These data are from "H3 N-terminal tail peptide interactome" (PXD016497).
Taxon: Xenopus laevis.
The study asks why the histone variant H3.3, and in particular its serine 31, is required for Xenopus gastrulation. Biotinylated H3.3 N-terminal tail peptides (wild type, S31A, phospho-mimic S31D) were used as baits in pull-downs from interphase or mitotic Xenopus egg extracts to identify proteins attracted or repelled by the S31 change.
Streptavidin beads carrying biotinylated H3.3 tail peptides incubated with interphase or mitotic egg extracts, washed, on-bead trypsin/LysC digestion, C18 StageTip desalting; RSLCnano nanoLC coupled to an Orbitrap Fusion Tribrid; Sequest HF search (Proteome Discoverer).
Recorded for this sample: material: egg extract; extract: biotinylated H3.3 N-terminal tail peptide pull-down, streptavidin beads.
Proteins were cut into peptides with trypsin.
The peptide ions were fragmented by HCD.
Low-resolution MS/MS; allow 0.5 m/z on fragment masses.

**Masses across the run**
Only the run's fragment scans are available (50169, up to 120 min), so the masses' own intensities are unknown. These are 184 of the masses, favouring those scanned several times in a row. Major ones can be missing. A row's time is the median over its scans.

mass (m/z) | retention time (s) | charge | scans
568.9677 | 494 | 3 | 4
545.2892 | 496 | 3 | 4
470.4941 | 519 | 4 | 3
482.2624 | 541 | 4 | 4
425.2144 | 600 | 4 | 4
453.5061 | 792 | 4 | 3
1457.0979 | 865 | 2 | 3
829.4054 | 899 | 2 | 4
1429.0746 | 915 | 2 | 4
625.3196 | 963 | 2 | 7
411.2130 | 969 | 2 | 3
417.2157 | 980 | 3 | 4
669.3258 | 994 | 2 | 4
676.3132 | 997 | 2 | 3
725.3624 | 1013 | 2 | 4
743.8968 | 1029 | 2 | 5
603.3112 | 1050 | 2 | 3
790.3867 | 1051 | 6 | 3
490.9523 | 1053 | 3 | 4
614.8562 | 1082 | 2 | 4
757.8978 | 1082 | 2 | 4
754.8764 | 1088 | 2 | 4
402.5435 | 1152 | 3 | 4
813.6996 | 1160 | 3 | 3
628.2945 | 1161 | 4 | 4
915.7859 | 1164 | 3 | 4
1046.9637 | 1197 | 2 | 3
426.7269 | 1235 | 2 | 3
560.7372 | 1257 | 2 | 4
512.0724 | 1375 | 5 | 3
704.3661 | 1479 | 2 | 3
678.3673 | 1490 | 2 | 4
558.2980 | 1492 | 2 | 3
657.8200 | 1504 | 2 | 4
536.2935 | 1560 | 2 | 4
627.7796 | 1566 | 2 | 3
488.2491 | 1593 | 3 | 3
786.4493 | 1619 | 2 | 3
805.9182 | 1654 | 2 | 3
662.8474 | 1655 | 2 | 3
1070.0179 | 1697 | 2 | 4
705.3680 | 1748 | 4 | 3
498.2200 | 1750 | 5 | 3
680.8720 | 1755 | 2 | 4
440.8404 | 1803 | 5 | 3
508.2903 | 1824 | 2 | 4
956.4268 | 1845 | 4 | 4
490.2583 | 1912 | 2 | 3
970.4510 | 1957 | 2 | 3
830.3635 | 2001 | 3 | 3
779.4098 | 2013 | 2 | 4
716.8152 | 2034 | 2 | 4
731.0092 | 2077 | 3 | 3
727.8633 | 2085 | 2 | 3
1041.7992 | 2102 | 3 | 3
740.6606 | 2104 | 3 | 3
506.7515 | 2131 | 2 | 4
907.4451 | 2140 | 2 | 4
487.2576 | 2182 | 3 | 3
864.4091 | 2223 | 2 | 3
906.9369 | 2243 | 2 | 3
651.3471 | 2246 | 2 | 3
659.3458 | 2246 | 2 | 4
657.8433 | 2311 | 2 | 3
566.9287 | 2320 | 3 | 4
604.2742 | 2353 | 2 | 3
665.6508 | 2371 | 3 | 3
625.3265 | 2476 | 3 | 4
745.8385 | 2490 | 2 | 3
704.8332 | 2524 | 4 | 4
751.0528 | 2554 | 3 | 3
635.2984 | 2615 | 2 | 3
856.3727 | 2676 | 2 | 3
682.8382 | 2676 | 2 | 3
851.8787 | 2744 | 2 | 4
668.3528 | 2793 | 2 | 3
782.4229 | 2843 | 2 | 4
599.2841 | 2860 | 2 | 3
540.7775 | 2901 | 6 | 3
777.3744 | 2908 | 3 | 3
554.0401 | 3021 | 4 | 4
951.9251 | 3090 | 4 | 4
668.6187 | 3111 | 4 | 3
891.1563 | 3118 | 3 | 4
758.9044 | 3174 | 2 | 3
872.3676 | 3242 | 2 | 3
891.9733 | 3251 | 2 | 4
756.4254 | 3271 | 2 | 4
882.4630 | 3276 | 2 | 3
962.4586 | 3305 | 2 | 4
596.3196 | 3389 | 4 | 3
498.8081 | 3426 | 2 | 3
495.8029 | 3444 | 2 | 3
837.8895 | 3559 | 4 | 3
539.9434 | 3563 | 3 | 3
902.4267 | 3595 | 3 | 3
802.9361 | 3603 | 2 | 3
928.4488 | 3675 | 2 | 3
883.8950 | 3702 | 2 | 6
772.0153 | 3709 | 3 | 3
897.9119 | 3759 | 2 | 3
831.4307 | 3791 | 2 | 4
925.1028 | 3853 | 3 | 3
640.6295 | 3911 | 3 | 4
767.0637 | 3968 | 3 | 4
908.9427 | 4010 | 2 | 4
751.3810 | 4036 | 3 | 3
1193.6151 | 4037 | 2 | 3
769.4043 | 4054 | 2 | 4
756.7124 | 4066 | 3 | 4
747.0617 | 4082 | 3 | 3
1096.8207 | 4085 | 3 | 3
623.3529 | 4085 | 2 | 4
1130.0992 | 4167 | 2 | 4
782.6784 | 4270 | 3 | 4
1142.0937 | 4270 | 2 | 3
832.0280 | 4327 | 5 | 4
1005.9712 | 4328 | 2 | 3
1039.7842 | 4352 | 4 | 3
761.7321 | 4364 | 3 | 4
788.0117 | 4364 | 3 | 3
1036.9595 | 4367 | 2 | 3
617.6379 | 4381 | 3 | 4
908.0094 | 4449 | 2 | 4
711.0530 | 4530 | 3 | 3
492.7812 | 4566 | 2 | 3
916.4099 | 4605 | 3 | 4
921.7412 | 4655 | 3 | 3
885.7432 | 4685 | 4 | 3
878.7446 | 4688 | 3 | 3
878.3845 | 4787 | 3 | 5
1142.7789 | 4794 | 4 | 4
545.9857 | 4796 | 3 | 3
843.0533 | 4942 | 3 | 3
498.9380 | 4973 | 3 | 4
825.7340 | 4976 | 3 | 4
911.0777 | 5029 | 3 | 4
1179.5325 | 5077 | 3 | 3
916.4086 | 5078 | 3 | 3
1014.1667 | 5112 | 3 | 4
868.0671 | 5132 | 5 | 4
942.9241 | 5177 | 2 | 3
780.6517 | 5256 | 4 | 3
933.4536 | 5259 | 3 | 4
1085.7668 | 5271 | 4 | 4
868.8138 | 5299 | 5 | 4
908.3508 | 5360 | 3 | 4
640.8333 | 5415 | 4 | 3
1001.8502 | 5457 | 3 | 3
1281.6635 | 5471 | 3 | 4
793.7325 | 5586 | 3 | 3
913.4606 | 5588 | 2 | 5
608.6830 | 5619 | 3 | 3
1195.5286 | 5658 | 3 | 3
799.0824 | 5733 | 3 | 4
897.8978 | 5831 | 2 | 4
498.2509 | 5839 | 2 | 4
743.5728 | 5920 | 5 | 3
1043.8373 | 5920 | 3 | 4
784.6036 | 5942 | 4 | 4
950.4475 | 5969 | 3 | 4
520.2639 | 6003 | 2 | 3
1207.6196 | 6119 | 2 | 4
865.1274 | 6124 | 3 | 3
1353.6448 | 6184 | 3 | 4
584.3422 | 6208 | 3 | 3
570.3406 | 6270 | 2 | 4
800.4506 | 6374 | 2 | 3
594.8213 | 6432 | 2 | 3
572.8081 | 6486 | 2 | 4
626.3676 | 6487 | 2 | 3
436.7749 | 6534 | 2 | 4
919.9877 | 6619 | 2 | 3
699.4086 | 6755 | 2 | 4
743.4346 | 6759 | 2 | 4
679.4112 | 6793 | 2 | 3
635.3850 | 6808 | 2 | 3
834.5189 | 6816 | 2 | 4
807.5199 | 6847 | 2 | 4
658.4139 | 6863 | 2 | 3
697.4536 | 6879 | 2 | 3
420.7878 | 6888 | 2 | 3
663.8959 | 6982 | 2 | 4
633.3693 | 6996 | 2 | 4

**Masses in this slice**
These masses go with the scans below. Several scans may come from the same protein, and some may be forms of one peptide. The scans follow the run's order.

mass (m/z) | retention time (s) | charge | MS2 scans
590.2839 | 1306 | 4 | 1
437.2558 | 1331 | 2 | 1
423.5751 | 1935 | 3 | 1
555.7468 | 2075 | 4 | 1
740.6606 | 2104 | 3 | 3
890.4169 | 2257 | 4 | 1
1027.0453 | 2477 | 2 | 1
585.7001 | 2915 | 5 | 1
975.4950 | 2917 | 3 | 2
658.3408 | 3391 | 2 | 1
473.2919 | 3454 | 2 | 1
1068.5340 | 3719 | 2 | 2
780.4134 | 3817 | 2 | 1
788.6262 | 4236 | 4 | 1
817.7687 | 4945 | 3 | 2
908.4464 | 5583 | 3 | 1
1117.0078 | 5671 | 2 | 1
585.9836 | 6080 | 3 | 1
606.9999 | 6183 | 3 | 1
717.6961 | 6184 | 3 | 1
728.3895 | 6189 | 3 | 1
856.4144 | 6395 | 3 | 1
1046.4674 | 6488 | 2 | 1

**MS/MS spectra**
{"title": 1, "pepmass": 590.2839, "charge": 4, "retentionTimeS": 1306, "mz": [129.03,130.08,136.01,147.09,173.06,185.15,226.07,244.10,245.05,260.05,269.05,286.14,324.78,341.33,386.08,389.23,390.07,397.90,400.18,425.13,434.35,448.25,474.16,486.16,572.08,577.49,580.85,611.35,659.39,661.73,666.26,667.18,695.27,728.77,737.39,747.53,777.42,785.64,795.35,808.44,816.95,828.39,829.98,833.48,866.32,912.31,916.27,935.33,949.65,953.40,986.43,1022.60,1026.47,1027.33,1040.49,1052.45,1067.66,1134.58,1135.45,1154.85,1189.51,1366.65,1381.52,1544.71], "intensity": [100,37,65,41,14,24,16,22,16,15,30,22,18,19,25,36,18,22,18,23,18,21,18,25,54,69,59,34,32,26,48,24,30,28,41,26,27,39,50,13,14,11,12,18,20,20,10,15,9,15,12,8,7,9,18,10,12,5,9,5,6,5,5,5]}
Proposed sequence: KGEAEFHLQNYSSAEESFRK selected as M+1 [99%]
Protein: MGC79143 protein (sugt1.L, Q6IP01)
Matched peaks: 147.09 y(1), 269.05 y(4)++, 666.26 y(5), 795.35 y(6), 866.32 y(7), 953.40 y(8), 986.43 y(16)++, 386.08 b(4), 400.18 b(7)++, 912.31 b(8), 577.49 b(10)++, 129.03 y(1)-H2O, 286.14 y(2)-NH3, 777.42 y(6)-H2O, 935.33 y(8)-H2O, 737.39 b(13)-H2O++, 1544.71 b(14)-H2O, 659.39 y(11)++ or b(11)++, 1040.49 y(9) or b(9), 136.01 immonium Y, 667.18 y(5) isotope

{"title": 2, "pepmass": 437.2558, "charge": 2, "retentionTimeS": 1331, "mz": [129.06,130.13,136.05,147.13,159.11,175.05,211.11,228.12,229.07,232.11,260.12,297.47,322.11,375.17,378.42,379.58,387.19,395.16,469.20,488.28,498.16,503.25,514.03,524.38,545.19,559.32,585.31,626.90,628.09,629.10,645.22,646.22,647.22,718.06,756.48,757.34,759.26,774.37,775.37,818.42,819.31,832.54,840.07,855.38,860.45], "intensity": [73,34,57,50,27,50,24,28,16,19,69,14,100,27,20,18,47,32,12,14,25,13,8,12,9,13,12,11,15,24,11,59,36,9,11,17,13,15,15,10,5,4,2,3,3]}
Proposed sequence: VQSALDLK [99%]
Protein: Structural maintenance of chromosomes protein 2 (smc2, P50533)
Matched peaks: 147.13 y(1), 260.12 y(2), 375.17 y(3), 488.28 y(4), 559.32 y(5), 646.22 y(6), 774.37 y(7), 228.12 b(2), 129.06 y(1)-H2O, 757.34 y(7)-NH3, 211.11 b(2)-NH3

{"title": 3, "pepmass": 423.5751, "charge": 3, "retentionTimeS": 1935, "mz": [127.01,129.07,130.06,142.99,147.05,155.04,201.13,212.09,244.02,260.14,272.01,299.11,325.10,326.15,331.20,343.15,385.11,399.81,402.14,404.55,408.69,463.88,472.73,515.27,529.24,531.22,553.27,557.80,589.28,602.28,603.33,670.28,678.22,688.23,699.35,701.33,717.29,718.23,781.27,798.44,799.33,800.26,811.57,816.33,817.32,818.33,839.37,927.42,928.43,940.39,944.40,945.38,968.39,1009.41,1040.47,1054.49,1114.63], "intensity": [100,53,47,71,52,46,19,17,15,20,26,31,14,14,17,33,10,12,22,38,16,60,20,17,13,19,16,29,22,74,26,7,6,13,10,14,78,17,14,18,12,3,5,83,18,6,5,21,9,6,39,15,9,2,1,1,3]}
Proposed sequence: GPGLQVWRVEK [99%]
Protein: Gelsolin (gsn.S, A0A8J0TN99)
Matched peaks: 147.05 y(1), 531.22 y(4), 717.29 y(5), 816.33 y(6), 408.69 y(6)++, 944.40 y(7), 472.73 y(7)++, 529.24 y(8)++, 1114.63 y(9), 557.80 y(9)++, 404.55 y(10)+++, 155.04 b(2), 212.09 b(3), 325.10 b(4), 129.07 y(1)-H2O, 699.35 y(5)-H2O, 399.81 y(6)-H2O++, 927.42 y(7)-NH3, 127.01 a(2), 718.23 y(5) isotope, 817.32 y(6) isotope, 928.43 y(7)-NH3 isotope, 945.38 y(7) isotope

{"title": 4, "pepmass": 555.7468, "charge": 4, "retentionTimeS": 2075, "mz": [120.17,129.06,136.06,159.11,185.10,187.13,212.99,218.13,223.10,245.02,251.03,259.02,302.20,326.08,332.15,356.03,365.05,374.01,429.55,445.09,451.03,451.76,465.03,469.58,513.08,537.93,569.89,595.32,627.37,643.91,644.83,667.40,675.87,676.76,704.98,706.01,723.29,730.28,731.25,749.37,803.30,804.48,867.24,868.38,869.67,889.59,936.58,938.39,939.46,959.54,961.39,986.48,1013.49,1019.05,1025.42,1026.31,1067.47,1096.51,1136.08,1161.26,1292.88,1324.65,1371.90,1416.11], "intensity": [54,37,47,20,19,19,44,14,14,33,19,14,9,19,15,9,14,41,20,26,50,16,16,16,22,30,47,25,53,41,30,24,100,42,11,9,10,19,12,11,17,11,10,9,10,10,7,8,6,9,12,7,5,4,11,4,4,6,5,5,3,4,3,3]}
Proposed sequence: YSVDEEFPDLSAHNNHM[+15.9949]AK [99%]
Protein: creatine kinase (ckb.L, A0A974C888)
Matched peaks: 218.13 y(2), 365.05 y(3), 730.28 y(6), 867.24 y(7), 938.39 y(8), 1025.42 y(9), 513.08 y(9)++, 569.89 y(10)++, 627.37 y(11)++, 675.87 y(12)++, 451.03 y(12)+++, 749.37 y(13)++, 251.03 b(2), 465.03 b(4), 723.29 b(6), 803.30 b(14)++, 129.06 y(1)-H2O, 332.15 b(3)-H2O, 223.10 a(2), 120.17 immonium F, 136.06 immonium Y, 1026.31 y(9) isotope

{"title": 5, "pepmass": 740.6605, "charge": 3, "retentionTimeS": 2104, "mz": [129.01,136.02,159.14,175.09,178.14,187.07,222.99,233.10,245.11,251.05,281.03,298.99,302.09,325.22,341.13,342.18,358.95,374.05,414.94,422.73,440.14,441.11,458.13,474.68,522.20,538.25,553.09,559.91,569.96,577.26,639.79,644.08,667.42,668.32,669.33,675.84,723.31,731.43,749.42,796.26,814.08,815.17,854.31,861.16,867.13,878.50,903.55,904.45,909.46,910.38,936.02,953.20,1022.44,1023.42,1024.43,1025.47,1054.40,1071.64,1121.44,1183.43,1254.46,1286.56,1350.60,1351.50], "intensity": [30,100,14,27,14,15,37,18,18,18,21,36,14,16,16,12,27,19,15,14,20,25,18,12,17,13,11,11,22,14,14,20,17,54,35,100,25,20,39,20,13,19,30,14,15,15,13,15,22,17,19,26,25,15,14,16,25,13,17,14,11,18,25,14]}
The same neutral mass as scan 4, at another charge and at about the same time. Shared peaks include that scan's b(2), b(6), y(9), y(10)++, y(12)++ and y(13)++.
Proposed sequence: YSVDEEFPDLSAHNNHM[+15.9949]AK [99%]
Protein: creatine kinase (ckb.L, A0A974C888)
Matched peaks: 1025.47 y(9), 569.96 y(10)++, 1350.60 y(12), 675.84 y(12)++, 749.42 y(13)++, 814.08 y(14)++, 878.50 y(15)++, 936.02 y(16)++, 251.05 b(2), 723.31 b(6), 129.01 y(1)-H2O, 222.99 a(2), 233.10 b(2)-H2O or b(4)++, 668.32 b(12)-H2O++ or b(17)+++, 136.02 immonium Y, 1351.50 y(12) isotope

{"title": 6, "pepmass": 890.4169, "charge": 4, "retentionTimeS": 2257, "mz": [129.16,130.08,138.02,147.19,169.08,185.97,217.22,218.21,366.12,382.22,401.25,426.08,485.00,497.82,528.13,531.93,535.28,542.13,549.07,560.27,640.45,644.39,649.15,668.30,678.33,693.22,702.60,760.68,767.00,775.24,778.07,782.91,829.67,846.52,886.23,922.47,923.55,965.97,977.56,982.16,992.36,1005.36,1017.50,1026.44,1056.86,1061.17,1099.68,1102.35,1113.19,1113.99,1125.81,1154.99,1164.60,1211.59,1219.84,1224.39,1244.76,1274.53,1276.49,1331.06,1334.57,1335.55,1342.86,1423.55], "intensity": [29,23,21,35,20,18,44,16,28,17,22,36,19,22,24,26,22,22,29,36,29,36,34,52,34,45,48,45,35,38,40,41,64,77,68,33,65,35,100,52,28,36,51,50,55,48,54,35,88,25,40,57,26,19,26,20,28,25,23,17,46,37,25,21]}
Proposed sequence: PFGNSHNTLKMKYSVDEEFPDLSAHNNHMAK [90%]
Protein: creatine kinase (ckb.L, A0A974C888)
Matched peaks: 147.19 y(1), 922.47 y(8), 1334.57 y(12), 977.56 y(17)++, 1102.35 y(19)++, 778.07 y(20)+++, 640.45 b(6), 485.00 b(9)++, 549.07 b(10)++, 678.33 b(12)++, 1113.19 b(19)++, 1423.55 b(25)++, 129.16 y(1)-H2O, 992.36 y(9)-NH3, 217.22 a(2), 886.23 p-H2O++++, 1335.55 y(12) isotope

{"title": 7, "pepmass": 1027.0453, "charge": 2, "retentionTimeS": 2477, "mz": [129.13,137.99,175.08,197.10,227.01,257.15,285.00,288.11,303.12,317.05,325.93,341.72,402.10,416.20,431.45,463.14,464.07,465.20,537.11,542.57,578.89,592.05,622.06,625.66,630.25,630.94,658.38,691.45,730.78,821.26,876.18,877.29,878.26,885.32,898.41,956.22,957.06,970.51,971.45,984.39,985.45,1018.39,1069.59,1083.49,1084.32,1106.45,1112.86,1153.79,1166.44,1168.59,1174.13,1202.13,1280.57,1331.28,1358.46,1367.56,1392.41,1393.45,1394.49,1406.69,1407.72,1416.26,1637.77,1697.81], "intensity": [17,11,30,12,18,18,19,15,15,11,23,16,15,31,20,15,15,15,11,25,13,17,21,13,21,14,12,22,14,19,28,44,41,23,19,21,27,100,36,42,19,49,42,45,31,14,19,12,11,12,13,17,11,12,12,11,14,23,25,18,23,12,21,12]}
Proposed sequence: AGGVASGFTHVVPNEVDIKR [99%]
Protein: Gelsolin (gsn.S, A0A8J0TN99)
Matched peaks: 175.08 y(1), 303.12 y(2), 416.20 y(3), 630.25 y(5), 970.51 y(8), 1069.59 y(9), 1168.59 y(10), 1406.69 y(12), 1697.81 y(15), 129.13 b(2), 285.00 b(4), 885.32 b(10), 984.39 b(11), 1083.49 b(12), 1637.77 b(17), 257.15 a(4), 1018.39 p-H2O++, 971.45 y(8) isotope, 985.45 b(11) isotope, 1084.32 b(12) isotope

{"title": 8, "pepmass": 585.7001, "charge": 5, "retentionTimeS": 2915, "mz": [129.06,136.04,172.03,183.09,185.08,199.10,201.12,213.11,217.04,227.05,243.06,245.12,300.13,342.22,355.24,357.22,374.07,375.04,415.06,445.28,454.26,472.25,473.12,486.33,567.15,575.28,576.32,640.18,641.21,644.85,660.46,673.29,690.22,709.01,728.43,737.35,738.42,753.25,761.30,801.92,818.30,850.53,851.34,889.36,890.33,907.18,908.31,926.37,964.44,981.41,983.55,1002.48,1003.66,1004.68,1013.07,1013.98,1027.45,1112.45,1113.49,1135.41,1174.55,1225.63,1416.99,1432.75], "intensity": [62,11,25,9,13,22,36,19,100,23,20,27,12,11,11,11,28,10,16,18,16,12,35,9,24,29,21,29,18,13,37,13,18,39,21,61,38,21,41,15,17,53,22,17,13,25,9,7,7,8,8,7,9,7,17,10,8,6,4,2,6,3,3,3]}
Proposed sequence: MIEVLGEKPDLPEGPSDDLKADASNRK [50%]; MIEVLGEKPDLPEGPSDDIKADASNRK [50%]
I/L variants: identical fragment masses.
Protein: Gelsolin (gsn.S, A0A8J0TN99)
Matched peaks for the first candidate: 575.28 y(5), 690.22 y(6), 761.30 y(7), 889.36 y(8), 445.28 y(8)++, 1002.48 y(9), 660.46 y(12)++, 709.01 y(13)++, 737.35 y(14)++, 801.92 y(15)++, 850.53 y(16)++, 907.18 y(17)++, 964.44 y(18)++, 1013.07 y(19)++, 818.30 y(23)+++, 245.12 b(2), 374.07 b(3), 1112.45 b(10), 1225.63 b(11), 129.06 y(1)-H2O, 673.29 y(6)-NH3, 728.43 y(14)-H2O++, 227.05 b(2)-H2O, 217.04 a(2), 473.12 b(4) or y(13)+++, 375.04 b(3) isotope, 1113.49 b(10) isotope

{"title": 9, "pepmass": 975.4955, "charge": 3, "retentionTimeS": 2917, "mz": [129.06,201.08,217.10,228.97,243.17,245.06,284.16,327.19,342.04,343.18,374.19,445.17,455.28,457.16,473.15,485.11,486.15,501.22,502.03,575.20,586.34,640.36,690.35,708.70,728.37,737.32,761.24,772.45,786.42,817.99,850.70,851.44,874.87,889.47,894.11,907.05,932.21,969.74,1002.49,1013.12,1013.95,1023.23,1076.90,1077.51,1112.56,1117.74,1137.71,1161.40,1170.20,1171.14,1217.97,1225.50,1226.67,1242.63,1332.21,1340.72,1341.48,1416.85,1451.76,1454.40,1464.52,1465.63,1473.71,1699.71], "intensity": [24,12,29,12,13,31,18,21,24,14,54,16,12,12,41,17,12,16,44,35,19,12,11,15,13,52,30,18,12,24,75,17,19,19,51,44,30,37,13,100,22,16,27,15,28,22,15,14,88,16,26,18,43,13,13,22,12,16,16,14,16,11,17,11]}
Proposed sequence: MIEVLGEKPDLPEGPSDDLKADASNRK [50%]; MIEVLGEKPDLPEGPSDDIKADASNRK [50%]
I/L variants: identical fragment masses.
Protein: Gelsolin (gsn.S, A0A8J0TN99)
Matched peaks for the first candidate: 575.20 y(5), 690.35 y(6), 761.24 y(7), 889.47 y(8), 1002.49 y(9), 502.03 y(9)++, 1416.85 y(13), 708.70 y(13)++, 1473.71 y(14), 737.32 y(14)++, 1699.71 y(16), 850.70 y(16)++, 907.05 y(17)++, 1013.12 y(19)++, 1076.90 y(20)++, 1170.20 y(22)++, 1226.67 y(23)++, 851.44 y(24)+++, 1340.72 y(25)++, 894.11 y(25)+++, 245.06 b(2), 374.19 b(3), 473.15 b(4), 586.34 b(5), 772.45 b(7), 1112.56 b(10), 1225.50 b(11), 1451.76 b(13), 874.87 b(25)+++, 129.06 y(1)-H2O, 728.37 y(14)-H2O++, 455.28 b(4)-H2O, 217.10 a(2), 445.17 y(8)++ or a(4), 1117.74 y(10) or b(21)++, 969.74 p-H2O+++

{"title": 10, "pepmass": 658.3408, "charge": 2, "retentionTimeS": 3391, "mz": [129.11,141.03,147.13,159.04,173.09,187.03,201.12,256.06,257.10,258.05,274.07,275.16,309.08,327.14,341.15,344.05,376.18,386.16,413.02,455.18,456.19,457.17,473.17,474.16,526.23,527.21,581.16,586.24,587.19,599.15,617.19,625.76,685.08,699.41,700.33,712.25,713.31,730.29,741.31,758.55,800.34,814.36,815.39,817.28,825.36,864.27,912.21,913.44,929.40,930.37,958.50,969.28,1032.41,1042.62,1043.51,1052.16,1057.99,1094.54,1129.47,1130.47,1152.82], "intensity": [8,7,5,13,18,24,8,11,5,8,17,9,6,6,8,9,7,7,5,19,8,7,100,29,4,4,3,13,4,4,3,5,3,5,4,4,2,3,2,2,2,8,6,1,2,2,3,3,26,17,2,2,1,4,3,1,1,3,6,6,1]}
Proposed sequence: GESIDDLIPTQK [99%]
Protein: a variant or close relative of creatine kinase (ckb.L, A0A974C888)
Matched peaks: 147.13 y(1), 376.18 y(3), 473.17 y(4), 586.24 y(5), 699.41 y(6), 814.36 y(7), 929.40 y(8), 1042.62 y(9), 1129.47 y(10), 187.03 b(2), 274.07 b(3), 617.19 b(6), 730.29 b(7), 129.11 y(1)-H2O, 258.05 y(2)-NH3, 455.18 y(4)-H2O, 256.06 b(3)-H2O, 599.15 b(6)-H2O, 712.25 b(7)-H2O, 825.36 b(8)-H2O, 159.04 a(2), 587.19 y(5) isotope, 713.31 b(7)-H2O isotope, 930.37 y(8) isotope, 1130.47 y(10) isotope

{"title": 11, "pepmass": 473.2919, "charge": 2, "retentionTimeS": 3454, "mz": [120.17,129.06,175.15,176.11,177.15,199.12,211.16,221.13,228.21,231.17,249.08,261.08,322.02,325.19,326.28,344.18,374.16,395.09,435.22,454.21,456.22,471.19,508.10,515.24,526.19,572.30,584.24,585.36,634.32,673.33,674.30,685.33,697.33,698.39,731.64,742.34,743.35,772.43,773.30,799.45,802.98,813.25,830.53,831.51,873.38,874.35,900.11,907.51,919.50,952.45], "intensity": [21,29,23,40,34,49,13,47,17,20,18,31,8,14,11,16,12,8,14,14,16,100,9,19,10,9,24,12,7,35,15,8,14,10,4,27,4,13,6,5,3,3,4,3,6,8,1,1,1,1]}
Proposed sequence: FTIIPLNK [99%]
Protein: Structural maintenance of chromosomes protein 2 (smc2, P50533)
Matched peaks: 261.08 y(2), 374.16 y(3), 471.19 y(4), 584.24 y(5), 697.33 y(6), 249.08 b(2), 572.30 b(5), 685.33 b(6), 799.45 b(7), 129.06 y(1)-H2O, 454.21 y(4)-NH3, 231.17 b(2)-H2O, 344.18 b(3)-H2O, 221.13 a(2), 585.36 y(5) isotope

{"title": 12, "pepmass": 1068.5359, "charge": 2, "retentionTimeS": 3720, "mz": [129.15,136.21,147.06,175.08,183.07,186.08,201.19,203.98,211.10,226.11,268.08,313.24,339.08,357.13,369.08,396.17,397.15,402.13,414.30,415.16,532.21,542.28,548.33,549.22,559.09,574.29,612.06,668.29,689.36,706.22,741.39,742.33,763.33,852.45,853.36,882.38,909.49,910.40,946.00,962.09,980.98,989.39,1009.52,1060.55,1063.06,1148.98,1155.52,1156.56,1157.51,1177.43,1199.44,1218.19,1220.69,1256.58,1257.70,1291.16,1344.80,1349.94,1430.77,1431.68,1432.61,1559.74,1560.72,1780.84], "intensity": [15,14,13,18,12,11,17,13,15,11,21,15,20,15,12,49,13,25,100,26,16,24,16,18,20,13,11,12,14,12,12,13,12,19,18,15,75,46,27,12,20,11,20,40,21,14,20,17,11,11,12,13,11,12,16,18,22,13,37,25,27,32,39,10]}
Proposed sequence: EVQGYESSTFVGYFKPGIK [99%]
Protein: Gelsolin (gsn.S, A0A8J0TN99)
Matched peaks: 147.06 y(1), 414.30 y(4), 542.28 y(5), 689.36 y(6), 852.45 y(7), 909.49 y(8), 1155.52 y(10), 1256.58 y(11), 1430.77 y(13), 1559.74 y(14), 357.13 b(3), 706.22 b(6), 129.15 y(1)-H2O, 211.10 b(2)-H2O, 339.08 b(3)-H2O, 201.19 a(2), 549.22 a(5), 396.17 b(4)-H2O or y(4)-H2O, 415.16 y(4) isotope, 910.40 y(8) isotope, 1156.56 y(10) isotope, 1431.68 y(13) isotope

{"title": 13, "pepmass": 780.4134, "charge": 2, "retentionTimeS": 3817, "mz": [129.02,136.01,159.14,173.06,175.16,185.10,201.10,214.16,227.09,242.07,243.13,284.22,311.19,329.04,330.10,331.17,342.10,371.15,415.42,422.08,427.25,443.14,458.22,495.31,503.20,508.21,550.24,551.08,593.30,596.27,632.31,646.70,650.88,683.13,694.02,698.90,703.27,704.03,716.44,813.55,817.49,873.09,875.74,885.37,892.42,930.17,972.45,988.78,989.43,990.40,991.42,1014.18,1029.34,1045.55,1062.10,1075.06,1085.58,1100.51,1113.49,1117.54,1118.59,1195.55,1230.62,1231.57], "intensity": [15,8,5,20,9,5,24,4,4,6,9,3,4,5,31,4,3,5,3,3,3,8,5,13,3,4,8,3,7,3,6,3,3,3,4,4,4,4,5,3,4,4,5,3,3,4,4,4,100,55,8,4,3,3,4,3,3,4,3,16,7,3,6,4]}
Proposed sequence: SLELQPNNASAFLR [99%]
Protein: MGC79143 protein (sugt1.L, Q6IP01)
Matched peaks: 175.16 y(1), 593.30 y(5), 892.42 y(8), 989.43 y(9), 495.31 y(9)++, 1117.54 y(10), 1230.62 y(11), 201.10 b(2), 330.10 b(3), 443.14 b(4), 972.45 y(9)-NH3, 1100.51 y(10)-NH3, 550.24 y(10)-H2O++, 173.06 a(2), 990.40 y(9) isotope, 1118.59 y(10) isotope, 1231.57 y(11) isotope

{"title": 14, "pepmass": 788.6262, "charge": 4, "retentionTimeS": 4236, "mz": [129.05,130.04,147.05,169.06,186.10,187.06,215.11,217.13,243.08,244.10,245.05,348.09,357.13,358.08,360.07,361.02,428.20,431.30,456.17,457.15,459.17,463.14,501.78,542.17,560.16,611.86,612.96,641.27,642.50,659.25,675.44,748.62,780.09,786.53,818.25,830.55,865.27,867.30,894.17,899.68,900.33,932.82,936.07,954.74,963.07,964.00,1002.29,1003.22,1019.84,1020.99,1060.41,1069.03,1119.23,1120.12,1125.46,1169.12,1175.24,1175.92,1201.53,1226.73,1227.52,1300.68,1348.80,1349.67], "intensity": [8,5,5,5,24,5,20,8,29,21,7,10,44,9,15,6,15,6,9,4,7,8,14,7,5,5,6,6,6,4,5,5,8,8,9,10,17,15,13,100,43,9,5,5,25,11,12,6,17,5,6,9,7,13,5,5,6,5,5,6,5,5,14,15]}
Proposed sequence: IENVPFDVTVLHESPAMAAQHGMVDDGSGK [99%]
Protein: Gelsolin (gsn.S, A0A8J0TN99)
Matched peaks: 147.05 y(1), 348.09 y(4), 463.14 y(5), 865.27 y(9), 1002.29 y(10), 501.78 y(10)++, 1201.53 y(12), 786.53 y(16)++, 894.17 y(18)++, 963.07 y(19)++, 1019.84 y(20)++, 1069.03 y(21)++, 1169.12 y(23)++, 1226.73 y(24)++, 818.25 y(24)+++, 867.30 y(25)+++, 1348.80 y(26)++, 899.68 y(26)+++, 243.08 b(2), 357.13 b(3), 456.17 b(4), 129.05 y(1)-H2O, 186.10 y(2)-H2O, 560.16 y(6)-H2O, 659.25 y(7)-H2O, 830.55 b(15)-H2O++, 215.11 a(2), 428.20 a(4), 358.08 b(3) isotope, 1003.22 y(10) isotope

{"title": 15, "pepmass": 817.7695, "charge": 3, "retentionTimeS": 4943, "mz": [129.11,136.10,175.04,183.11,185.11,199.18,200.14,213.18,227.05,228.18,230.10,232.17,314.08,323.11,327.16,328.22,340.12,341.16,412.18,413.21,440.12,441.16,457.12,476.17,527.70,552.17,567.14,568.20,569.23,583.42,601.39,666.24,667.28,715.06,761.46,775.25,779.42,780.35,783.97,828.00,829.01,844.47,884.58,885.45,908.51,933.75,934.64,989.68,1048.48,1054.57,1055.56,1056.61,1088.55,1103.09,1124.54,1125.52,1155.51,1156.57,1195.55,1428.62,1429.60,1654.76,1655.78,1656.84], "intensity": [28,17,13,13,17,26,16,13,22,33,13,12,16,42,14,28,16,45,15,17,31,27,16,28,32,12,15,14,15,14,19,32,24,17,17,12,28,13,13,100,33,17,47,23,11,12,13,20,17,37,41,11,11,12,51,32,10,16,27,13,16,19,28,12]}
Proposed sequence: QTQVQVLPESGETPLFKQFFK [99%]
Protein: Gelsolin (gsn.S, A0A8J0TN99)
Matched peaks: 569.23 y(4), 844.47 y(6), 1054.57 y(8), 527.70 y(8)++, 1155.51 y(9), 1428.62 y(12), 715.06 y(12)++, 1654.76 y(14), 828.00 y(14)++, 884.58 y(15)++, 775.25 y(20)+++, 230.10 b(2), 457.12 b(4), 129.11 y(1)-H2O, 213.18 b(2)-NH3, 340.12 b(3)-H2O, 341.16 b(3)-NH3, 440.12 b(4)-NH3, 567.14 b(5)-H2O, 779.42 y(13)++ or b(7)-H2O

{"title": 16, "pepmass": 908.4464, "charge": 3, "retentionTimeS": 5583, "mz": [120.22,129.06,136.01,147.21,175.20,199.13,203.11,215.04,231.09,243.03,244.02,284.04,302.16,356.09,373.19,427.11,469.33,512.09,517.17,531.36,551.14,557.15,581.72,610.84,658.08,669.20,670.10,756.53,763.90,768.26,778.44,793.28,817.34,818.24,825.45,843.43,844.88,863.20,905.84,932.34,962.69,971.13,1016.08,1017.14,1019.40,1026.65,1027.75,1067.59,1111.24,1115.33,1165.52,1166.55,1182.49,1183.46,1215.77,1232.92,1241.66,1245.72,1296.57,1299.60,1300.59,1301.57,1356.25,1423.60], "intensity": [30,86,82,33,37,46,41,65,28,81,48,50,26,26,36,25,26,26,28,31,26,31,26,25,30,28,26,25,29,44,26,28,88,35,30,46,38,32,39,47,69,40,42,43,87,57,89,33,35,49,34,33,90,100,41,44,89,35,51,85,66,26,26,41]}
Proposed sequence: LEGDAALNQLFQQIYSDGNDEVKR [90%]
Protein: MGC79143 protein (sugt1.L, Q6IP01)
Matched peaks: 175.20 y(1), 531.36 y(4), 817.34 y(7), 932.34 y(8), 1019.40 y(9), 1182.49 y(10), 1423.60 y(12), 1027.75 y(17)++, 243.03 b(2), 557.15 b(6), 215.04 a(2), 136.01 immonium Y, 818.24 y(7) isotope

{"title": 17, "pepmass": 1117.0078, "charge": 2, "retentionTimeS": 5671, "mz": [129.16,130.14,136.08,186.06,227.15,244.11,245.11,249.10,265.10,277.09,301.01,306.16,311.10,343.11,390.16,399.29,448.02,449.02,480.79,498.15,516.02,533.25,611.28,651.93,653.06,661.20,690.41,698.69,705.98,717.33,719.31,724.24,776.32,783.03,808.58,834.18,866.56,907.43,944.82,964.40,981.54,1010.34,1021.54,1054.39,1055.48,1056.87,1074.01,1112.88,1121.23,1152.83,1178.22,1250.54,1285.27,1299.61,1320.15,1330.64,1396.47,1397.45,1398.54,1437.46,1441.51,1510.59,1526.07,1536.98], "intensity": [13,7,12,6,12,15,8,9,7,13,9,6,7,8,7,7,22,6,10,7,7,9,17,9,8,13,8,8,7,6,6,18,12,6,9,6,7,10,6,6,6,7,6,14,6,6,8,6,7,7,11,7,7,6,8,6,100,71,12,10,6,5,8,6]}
Proposed sequence: IYFGQDIPNMFMDSSSAGPR [90%]
Protein: Erlin-2-B (erlin2-b, Q6DKC0)
Matched peaks: 661.20 y(7), 776.32 y(8), 907.43 y(9), 1054.39 y(10), 1299.61 y(12), 1396.47 y(13), 698.69 y(13)++, 277.09 b(2), 724.24 b(6), 311.10 y(3)-H2O, 249.10 a(2), 136.08 immonium Y, 1055.48 y(10) isotope, 1397.45 y(13) isotope

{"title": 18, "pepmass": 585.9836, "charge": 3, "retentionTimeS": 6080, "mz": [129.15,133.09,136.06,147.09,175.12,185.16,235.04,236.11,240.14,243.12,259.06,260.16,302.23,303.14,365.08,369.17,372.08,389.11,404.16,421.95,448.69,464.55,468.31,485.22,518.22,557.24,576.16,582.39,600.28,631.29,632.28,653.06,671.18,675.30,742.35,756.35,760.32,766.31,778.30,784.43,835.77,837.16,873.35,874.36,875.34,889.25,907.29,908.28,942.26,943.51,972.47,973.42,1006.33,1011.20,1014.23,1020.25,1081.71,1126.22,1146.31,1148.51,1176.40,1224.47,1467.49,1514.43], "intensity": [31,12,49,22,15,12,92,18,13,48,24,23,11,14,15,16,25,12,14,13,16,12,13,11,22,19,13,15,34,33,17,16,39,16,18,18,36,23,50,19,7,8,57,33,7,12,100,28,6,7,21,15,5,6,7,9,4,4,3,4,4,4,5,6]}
Proposed sequence: QQEVDALVLELEELK [99%]
Protein: Structural maintenance of chromosomes protein 2 (smc2, P50533)
Matched peaks: 147.09 y(1), 260.16 y(2), 389.11 y(3), 518.22 y(4), 631.29 y(5), 760.32 y(6), 873.35 y(7), 972.47 y(8), 485.22 b(4), 600.28 b(5), 671.18 b(6), 784.43 b(7), 742.35 y(6)-H2O, 369.17 b(3)-NH3, 766.31 b(7)-H2O, 675.30 b(12)-H2O++, 129.15 b(2)++ or y(1)-H2O, 243.12 y(2)-NH3 or b(4)++, 632.28 y(5) isotope, 874.36 y(7) isotope, 973.42 y(8) isotope

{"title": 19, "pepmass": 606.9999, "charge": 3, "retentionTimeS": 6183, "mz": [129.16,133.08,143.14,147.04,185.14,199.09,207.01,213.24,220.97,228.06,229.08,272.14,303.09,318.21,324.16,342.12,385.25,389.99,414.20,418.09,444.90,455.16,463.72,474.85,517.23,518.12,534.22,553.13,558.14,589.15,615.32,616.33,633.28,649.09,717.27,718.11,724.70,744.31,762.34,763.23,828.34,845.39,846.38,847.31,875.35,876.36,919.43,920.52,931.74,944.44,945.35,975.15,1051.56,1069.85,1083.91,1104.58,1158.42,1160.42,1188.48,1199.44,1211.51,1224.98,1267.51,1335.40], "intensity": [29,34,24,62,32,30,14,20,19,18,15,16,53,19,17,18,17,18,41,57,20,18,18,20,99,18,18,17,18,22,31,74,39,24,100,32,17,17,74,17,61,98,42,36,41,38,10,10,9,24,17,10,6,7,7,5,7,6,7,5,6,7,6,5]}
Proposed sequence: LGFSEVELVQTVVDGVK [99%]
Protein: a variant or close relative of creatine kinase (ckb.L, A0A974C888)
Matched peaks: 147.04 y(1), 303.09 y(3), 418.09 y(4), 517.23 y(5), 616.33 y(6), 717.27 y(7), 845.39 y(8), 944.44 y(9), 318.21 b(3), 534.22 b(5), 633.28 b(6), 762.34 b(7), 875.35 b(8), 228.06 y(2)-H2O, 463.72 y(9)-H2O++, 615.32 b(6)-H2O, 744.31 b(7)-H2O, 518.12 y(5) isotope, 718.11 y(7) isotope, 763.23 b(7) isotope, 846.38 y(8) isotope, 945.35 y(9) isotope

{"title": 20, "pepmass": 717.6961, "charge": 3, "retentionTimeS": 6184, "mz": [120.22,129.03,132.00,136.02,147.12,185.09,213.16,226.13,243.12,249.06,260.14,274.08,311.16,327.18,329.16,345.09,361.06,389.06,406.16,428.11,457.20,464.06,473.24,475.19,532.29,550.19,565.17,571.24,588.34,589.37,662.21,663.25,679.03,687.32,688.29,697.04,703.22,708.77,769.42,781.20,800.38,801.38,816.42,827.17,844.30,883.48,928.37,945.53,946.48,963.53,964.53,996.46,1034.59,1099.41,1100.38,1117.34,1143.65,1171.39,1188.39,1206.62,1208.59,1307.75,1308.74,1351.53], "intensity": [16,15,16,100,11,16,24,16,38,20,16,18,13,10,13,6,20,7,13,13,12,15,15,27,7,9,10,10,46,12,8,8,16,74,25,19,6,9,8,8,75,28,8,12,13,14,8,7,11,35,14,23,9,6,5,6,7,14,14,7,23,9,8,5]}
Proposed sequence: NQYGSFFTGDAYLVLNTIK [99%]
Protein: Gelsolin (gsn.S, A0A8J0TN99)
Matched peaks: 147.12 y(1), 260.14 y(2), 361.06 y(3), 475.19 y(4), 588.34 y(5), 687.32 y(6), 800.38 y(7), 963.53 y(8), 1034.59 y(9), 1206.62 y(11), 1307.75 y(12), 243.12 b(2), 406.16 b(3), 550.19 b(5), 697.04 b(6), 844.30 b(7), 1117.34 b(10), 1188.39 b(11), 1351.53 b(12), 129.03 y(1)-H2O, 457.20 y(4)-H2O, 571.24 y(5)-NH3, 389.06 b(3)-NH3, 532.29 b(5)-H2O, 827.17 b(7)-NH3, 928.37 b(8)-NH3, 1099.41 b(10)-H2O, 120.22 immonium F, 136.02 immonium Y, 589.37 y(5) isotope, 688.29 y(6) isotope, 964.53 y(8) isotope, 1308.74 y(12) isotope

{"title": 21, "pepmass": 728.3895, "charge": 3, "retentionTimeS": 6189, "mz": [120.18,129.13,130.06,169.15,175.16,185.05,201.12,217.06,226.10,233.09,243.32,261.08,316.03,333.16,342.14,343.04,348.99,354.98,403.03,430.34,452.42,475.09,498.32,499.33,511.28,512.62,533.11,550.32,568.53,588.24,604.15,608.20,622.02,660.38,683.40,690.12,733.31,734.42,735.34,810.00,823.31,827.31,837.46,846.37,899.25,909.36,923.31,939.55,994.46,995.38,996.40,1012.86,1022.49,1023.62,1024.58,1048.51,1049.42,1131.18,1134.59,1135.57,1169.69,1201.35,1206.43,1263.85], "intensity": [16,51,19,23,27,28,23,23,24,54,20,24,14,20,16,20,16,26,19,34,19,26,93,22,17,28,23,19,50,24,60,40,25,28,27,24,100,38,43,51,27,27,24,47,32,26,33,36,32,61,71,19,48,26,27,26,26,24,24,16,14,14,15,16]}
Proposed sequence: VLNMKPPEILAMIEEAAGTR [99%]
Protein: Structural maintenance of chromosomes protein 2 (smc2, P50533)
Matched peaks: 175.16 y(1), 333.16 y(3), 475.09 y(5), 733.31 y(7), 846.37 y(8), 1048.51 y(10), 683.40 b(6), 342.14 b(6)++, 909.36 b(8), 1022.49 b(9), 568.53 b(10)++, 660.38 b(12)-H2O++, 185.05 a(2), 604.15 y(6) or b(11)++, 734.42 y(7) isotope, 1023.62 b(9) isotope

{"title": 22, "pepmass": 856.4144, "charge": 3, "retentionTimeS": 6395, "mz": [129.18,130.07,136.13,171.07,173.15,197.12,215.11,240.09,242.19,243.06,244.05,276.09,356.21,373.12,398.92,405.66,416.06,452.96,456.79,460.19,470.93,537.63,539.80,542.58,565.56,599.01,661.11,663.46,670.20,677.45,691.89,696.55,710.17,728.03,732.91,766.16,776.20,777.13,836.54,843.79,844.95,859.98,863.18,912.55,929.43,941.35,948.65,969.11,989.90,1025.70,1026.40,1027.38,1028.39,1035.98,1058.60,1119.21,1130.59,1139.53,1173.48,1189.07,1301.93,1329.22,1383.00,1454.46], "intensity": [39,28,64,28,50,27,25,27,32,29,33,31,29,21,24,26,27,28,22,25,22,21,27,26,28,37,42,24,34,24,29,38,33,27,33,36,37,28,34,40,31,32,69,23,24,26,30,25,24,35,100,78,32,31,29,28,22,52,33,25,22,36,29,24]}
Compared with scan 16, this peptide measures about 156.10 Da lighter. Shifted by that mass: that scan's y(7) to 661.11 (y(6) here), y(8) to 776.20 (y(7) here), y(9) to 863.18 (y(8) here), y(10) to 1026.40 (y(9) here).
Proposed sequence: LEGDAALNQLFQQIYSDGNDEVK [90%]
Protein: MGC79143 protein (sugt1.L, Q6IP01)
Matched peaks: 661.11 y(6), 776.20 y(7), 863.18 y(8), 1026.40 y(9), 1139.53 y(10), 670.20 b(7), 912.55 b(9), 456.79 b(9)++, 766.16 b(8)-H2O, 843.79 b(15)-H2O++, 215.11 a(2), 136.13 immonium Y, 1027.38 y(9) isotope

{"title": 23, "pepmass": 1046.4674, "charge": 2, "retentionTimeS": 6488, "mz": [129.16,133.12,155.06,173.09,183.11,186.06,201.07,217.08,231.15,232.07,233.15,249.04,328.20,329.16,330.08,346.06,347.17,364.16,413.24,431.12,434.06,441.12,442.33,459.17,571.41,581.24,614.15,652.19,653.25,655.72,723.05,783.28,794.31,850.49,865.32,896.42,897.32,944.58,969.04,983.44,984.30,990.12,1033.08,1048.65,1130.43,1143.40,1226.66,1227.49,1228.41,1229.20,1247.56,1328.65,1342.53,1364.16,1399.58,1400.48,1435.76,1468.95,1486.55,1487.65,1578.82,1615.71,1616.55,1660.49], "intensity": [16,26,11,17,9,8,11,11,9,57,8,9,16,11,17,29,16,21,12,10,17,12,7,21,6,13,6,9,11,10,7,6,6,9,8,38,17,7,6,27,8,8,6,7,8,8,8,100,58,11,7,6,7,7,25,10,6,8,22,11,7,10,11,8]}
Proposed sequence: unknown

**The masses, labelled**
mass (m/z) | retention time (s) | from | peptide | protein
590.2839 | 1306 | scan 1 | KGEAEFHLQNYSSAEESFRK selected as M+1 | sugt1.L
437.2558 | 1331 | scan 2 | VQSALDLK | smc2
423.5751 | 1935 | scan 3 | GPGLQVWRVEK | gsn.S
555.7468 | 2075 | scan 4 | YSVDEEFPDLSAHNNHM[+15.9949]AK | ckb.L
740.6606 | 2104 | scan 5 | YSVDEEFPDLSAHNNHM[+15.9949]AK | ckb.L
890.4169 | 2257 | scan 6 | PFGNSHNTLKMKYSVDEEFPDLSAHNNHMAK | ckb.L
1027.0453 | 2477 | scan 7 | AGGVASGFTHVVPNEVDIKR | gsn.S
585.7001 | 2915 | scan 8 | MIEVLGEKPDLPEGPSDDLKADASNRK (I or L uncertain) | gsn.S
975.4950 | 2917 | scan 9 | MIEVLGEKPDLPEGPSDDLKADASNRK (I or L uncertain) | gsn.S
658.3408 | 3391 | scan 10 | GESIDDLIPTQK | a variant or close relative of ckb.L
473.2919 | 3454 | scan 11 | FTIIPLNK | smc2
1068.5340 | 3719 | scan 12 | EVQGYESSTFVGYFKPGIK | gsn.S
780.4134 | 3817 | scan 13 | SLELQPNNASAFLR | sugt1.L
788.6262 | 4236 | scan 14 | IENVPFDVTVLHESPAMAAQHGMVDDGSGK | gsn.S
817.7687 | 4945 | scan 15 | QTQVQVLPESGETPLFKQFFK | gsn.S
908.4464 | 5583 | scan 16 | LEGDAALNQLFQQIYSDGNDEVKR | sugt1.L
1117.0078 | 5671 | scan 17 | IYFGQDIPNMFMDSSSAGPR | erlin2-b
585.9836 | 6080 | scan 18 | QQEVDALVLELEELK | smc2
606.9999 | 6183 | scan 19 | LGFSEVELVQTVVDGVK | a variant or close relative of ckb.L
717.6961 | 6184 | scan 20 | NQYGSFFTGDAYLVLNTIK | gsn.S
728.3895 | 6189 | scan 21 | VLNMKPPEILAMIEEAAGTR | smc2
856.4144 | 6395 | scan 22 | LEGDAALNQLFQQIYSDGNDEVK | sugt1.L
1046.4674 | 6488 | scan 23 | unlabelled | -

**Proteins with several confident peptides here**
- Scans 1, 13, 16 and 22: 4 peptides of MGC79143 protein (sugt1.L, Q6IP01). These scans cover residues 66-99 and 269-292 of its 331 residues.
- Scans 2, 11, 18 and 21: 4 peptides of Structural maintenance of chromosomes protein 2 (smc2, P50533). These scans cover residues 153-172, 313-320, 574-581 and 817-831 of its 1203 residues.
- Scans 3, 7, 8, 9, 12, 14, 15 and 20: 7 peptides of Gelsolin (gsn.S, A0A8J0TN99). These scans cover residues 30-40, 49-67, 113-131, 134-153, 235-261, 339-359 and 382-411 of its 751 residues.
- Scans 4, 5, 6, 10 and 19: 4 peptides of creatine kinase (ckb.L, A0A974C888) or of its close relatives.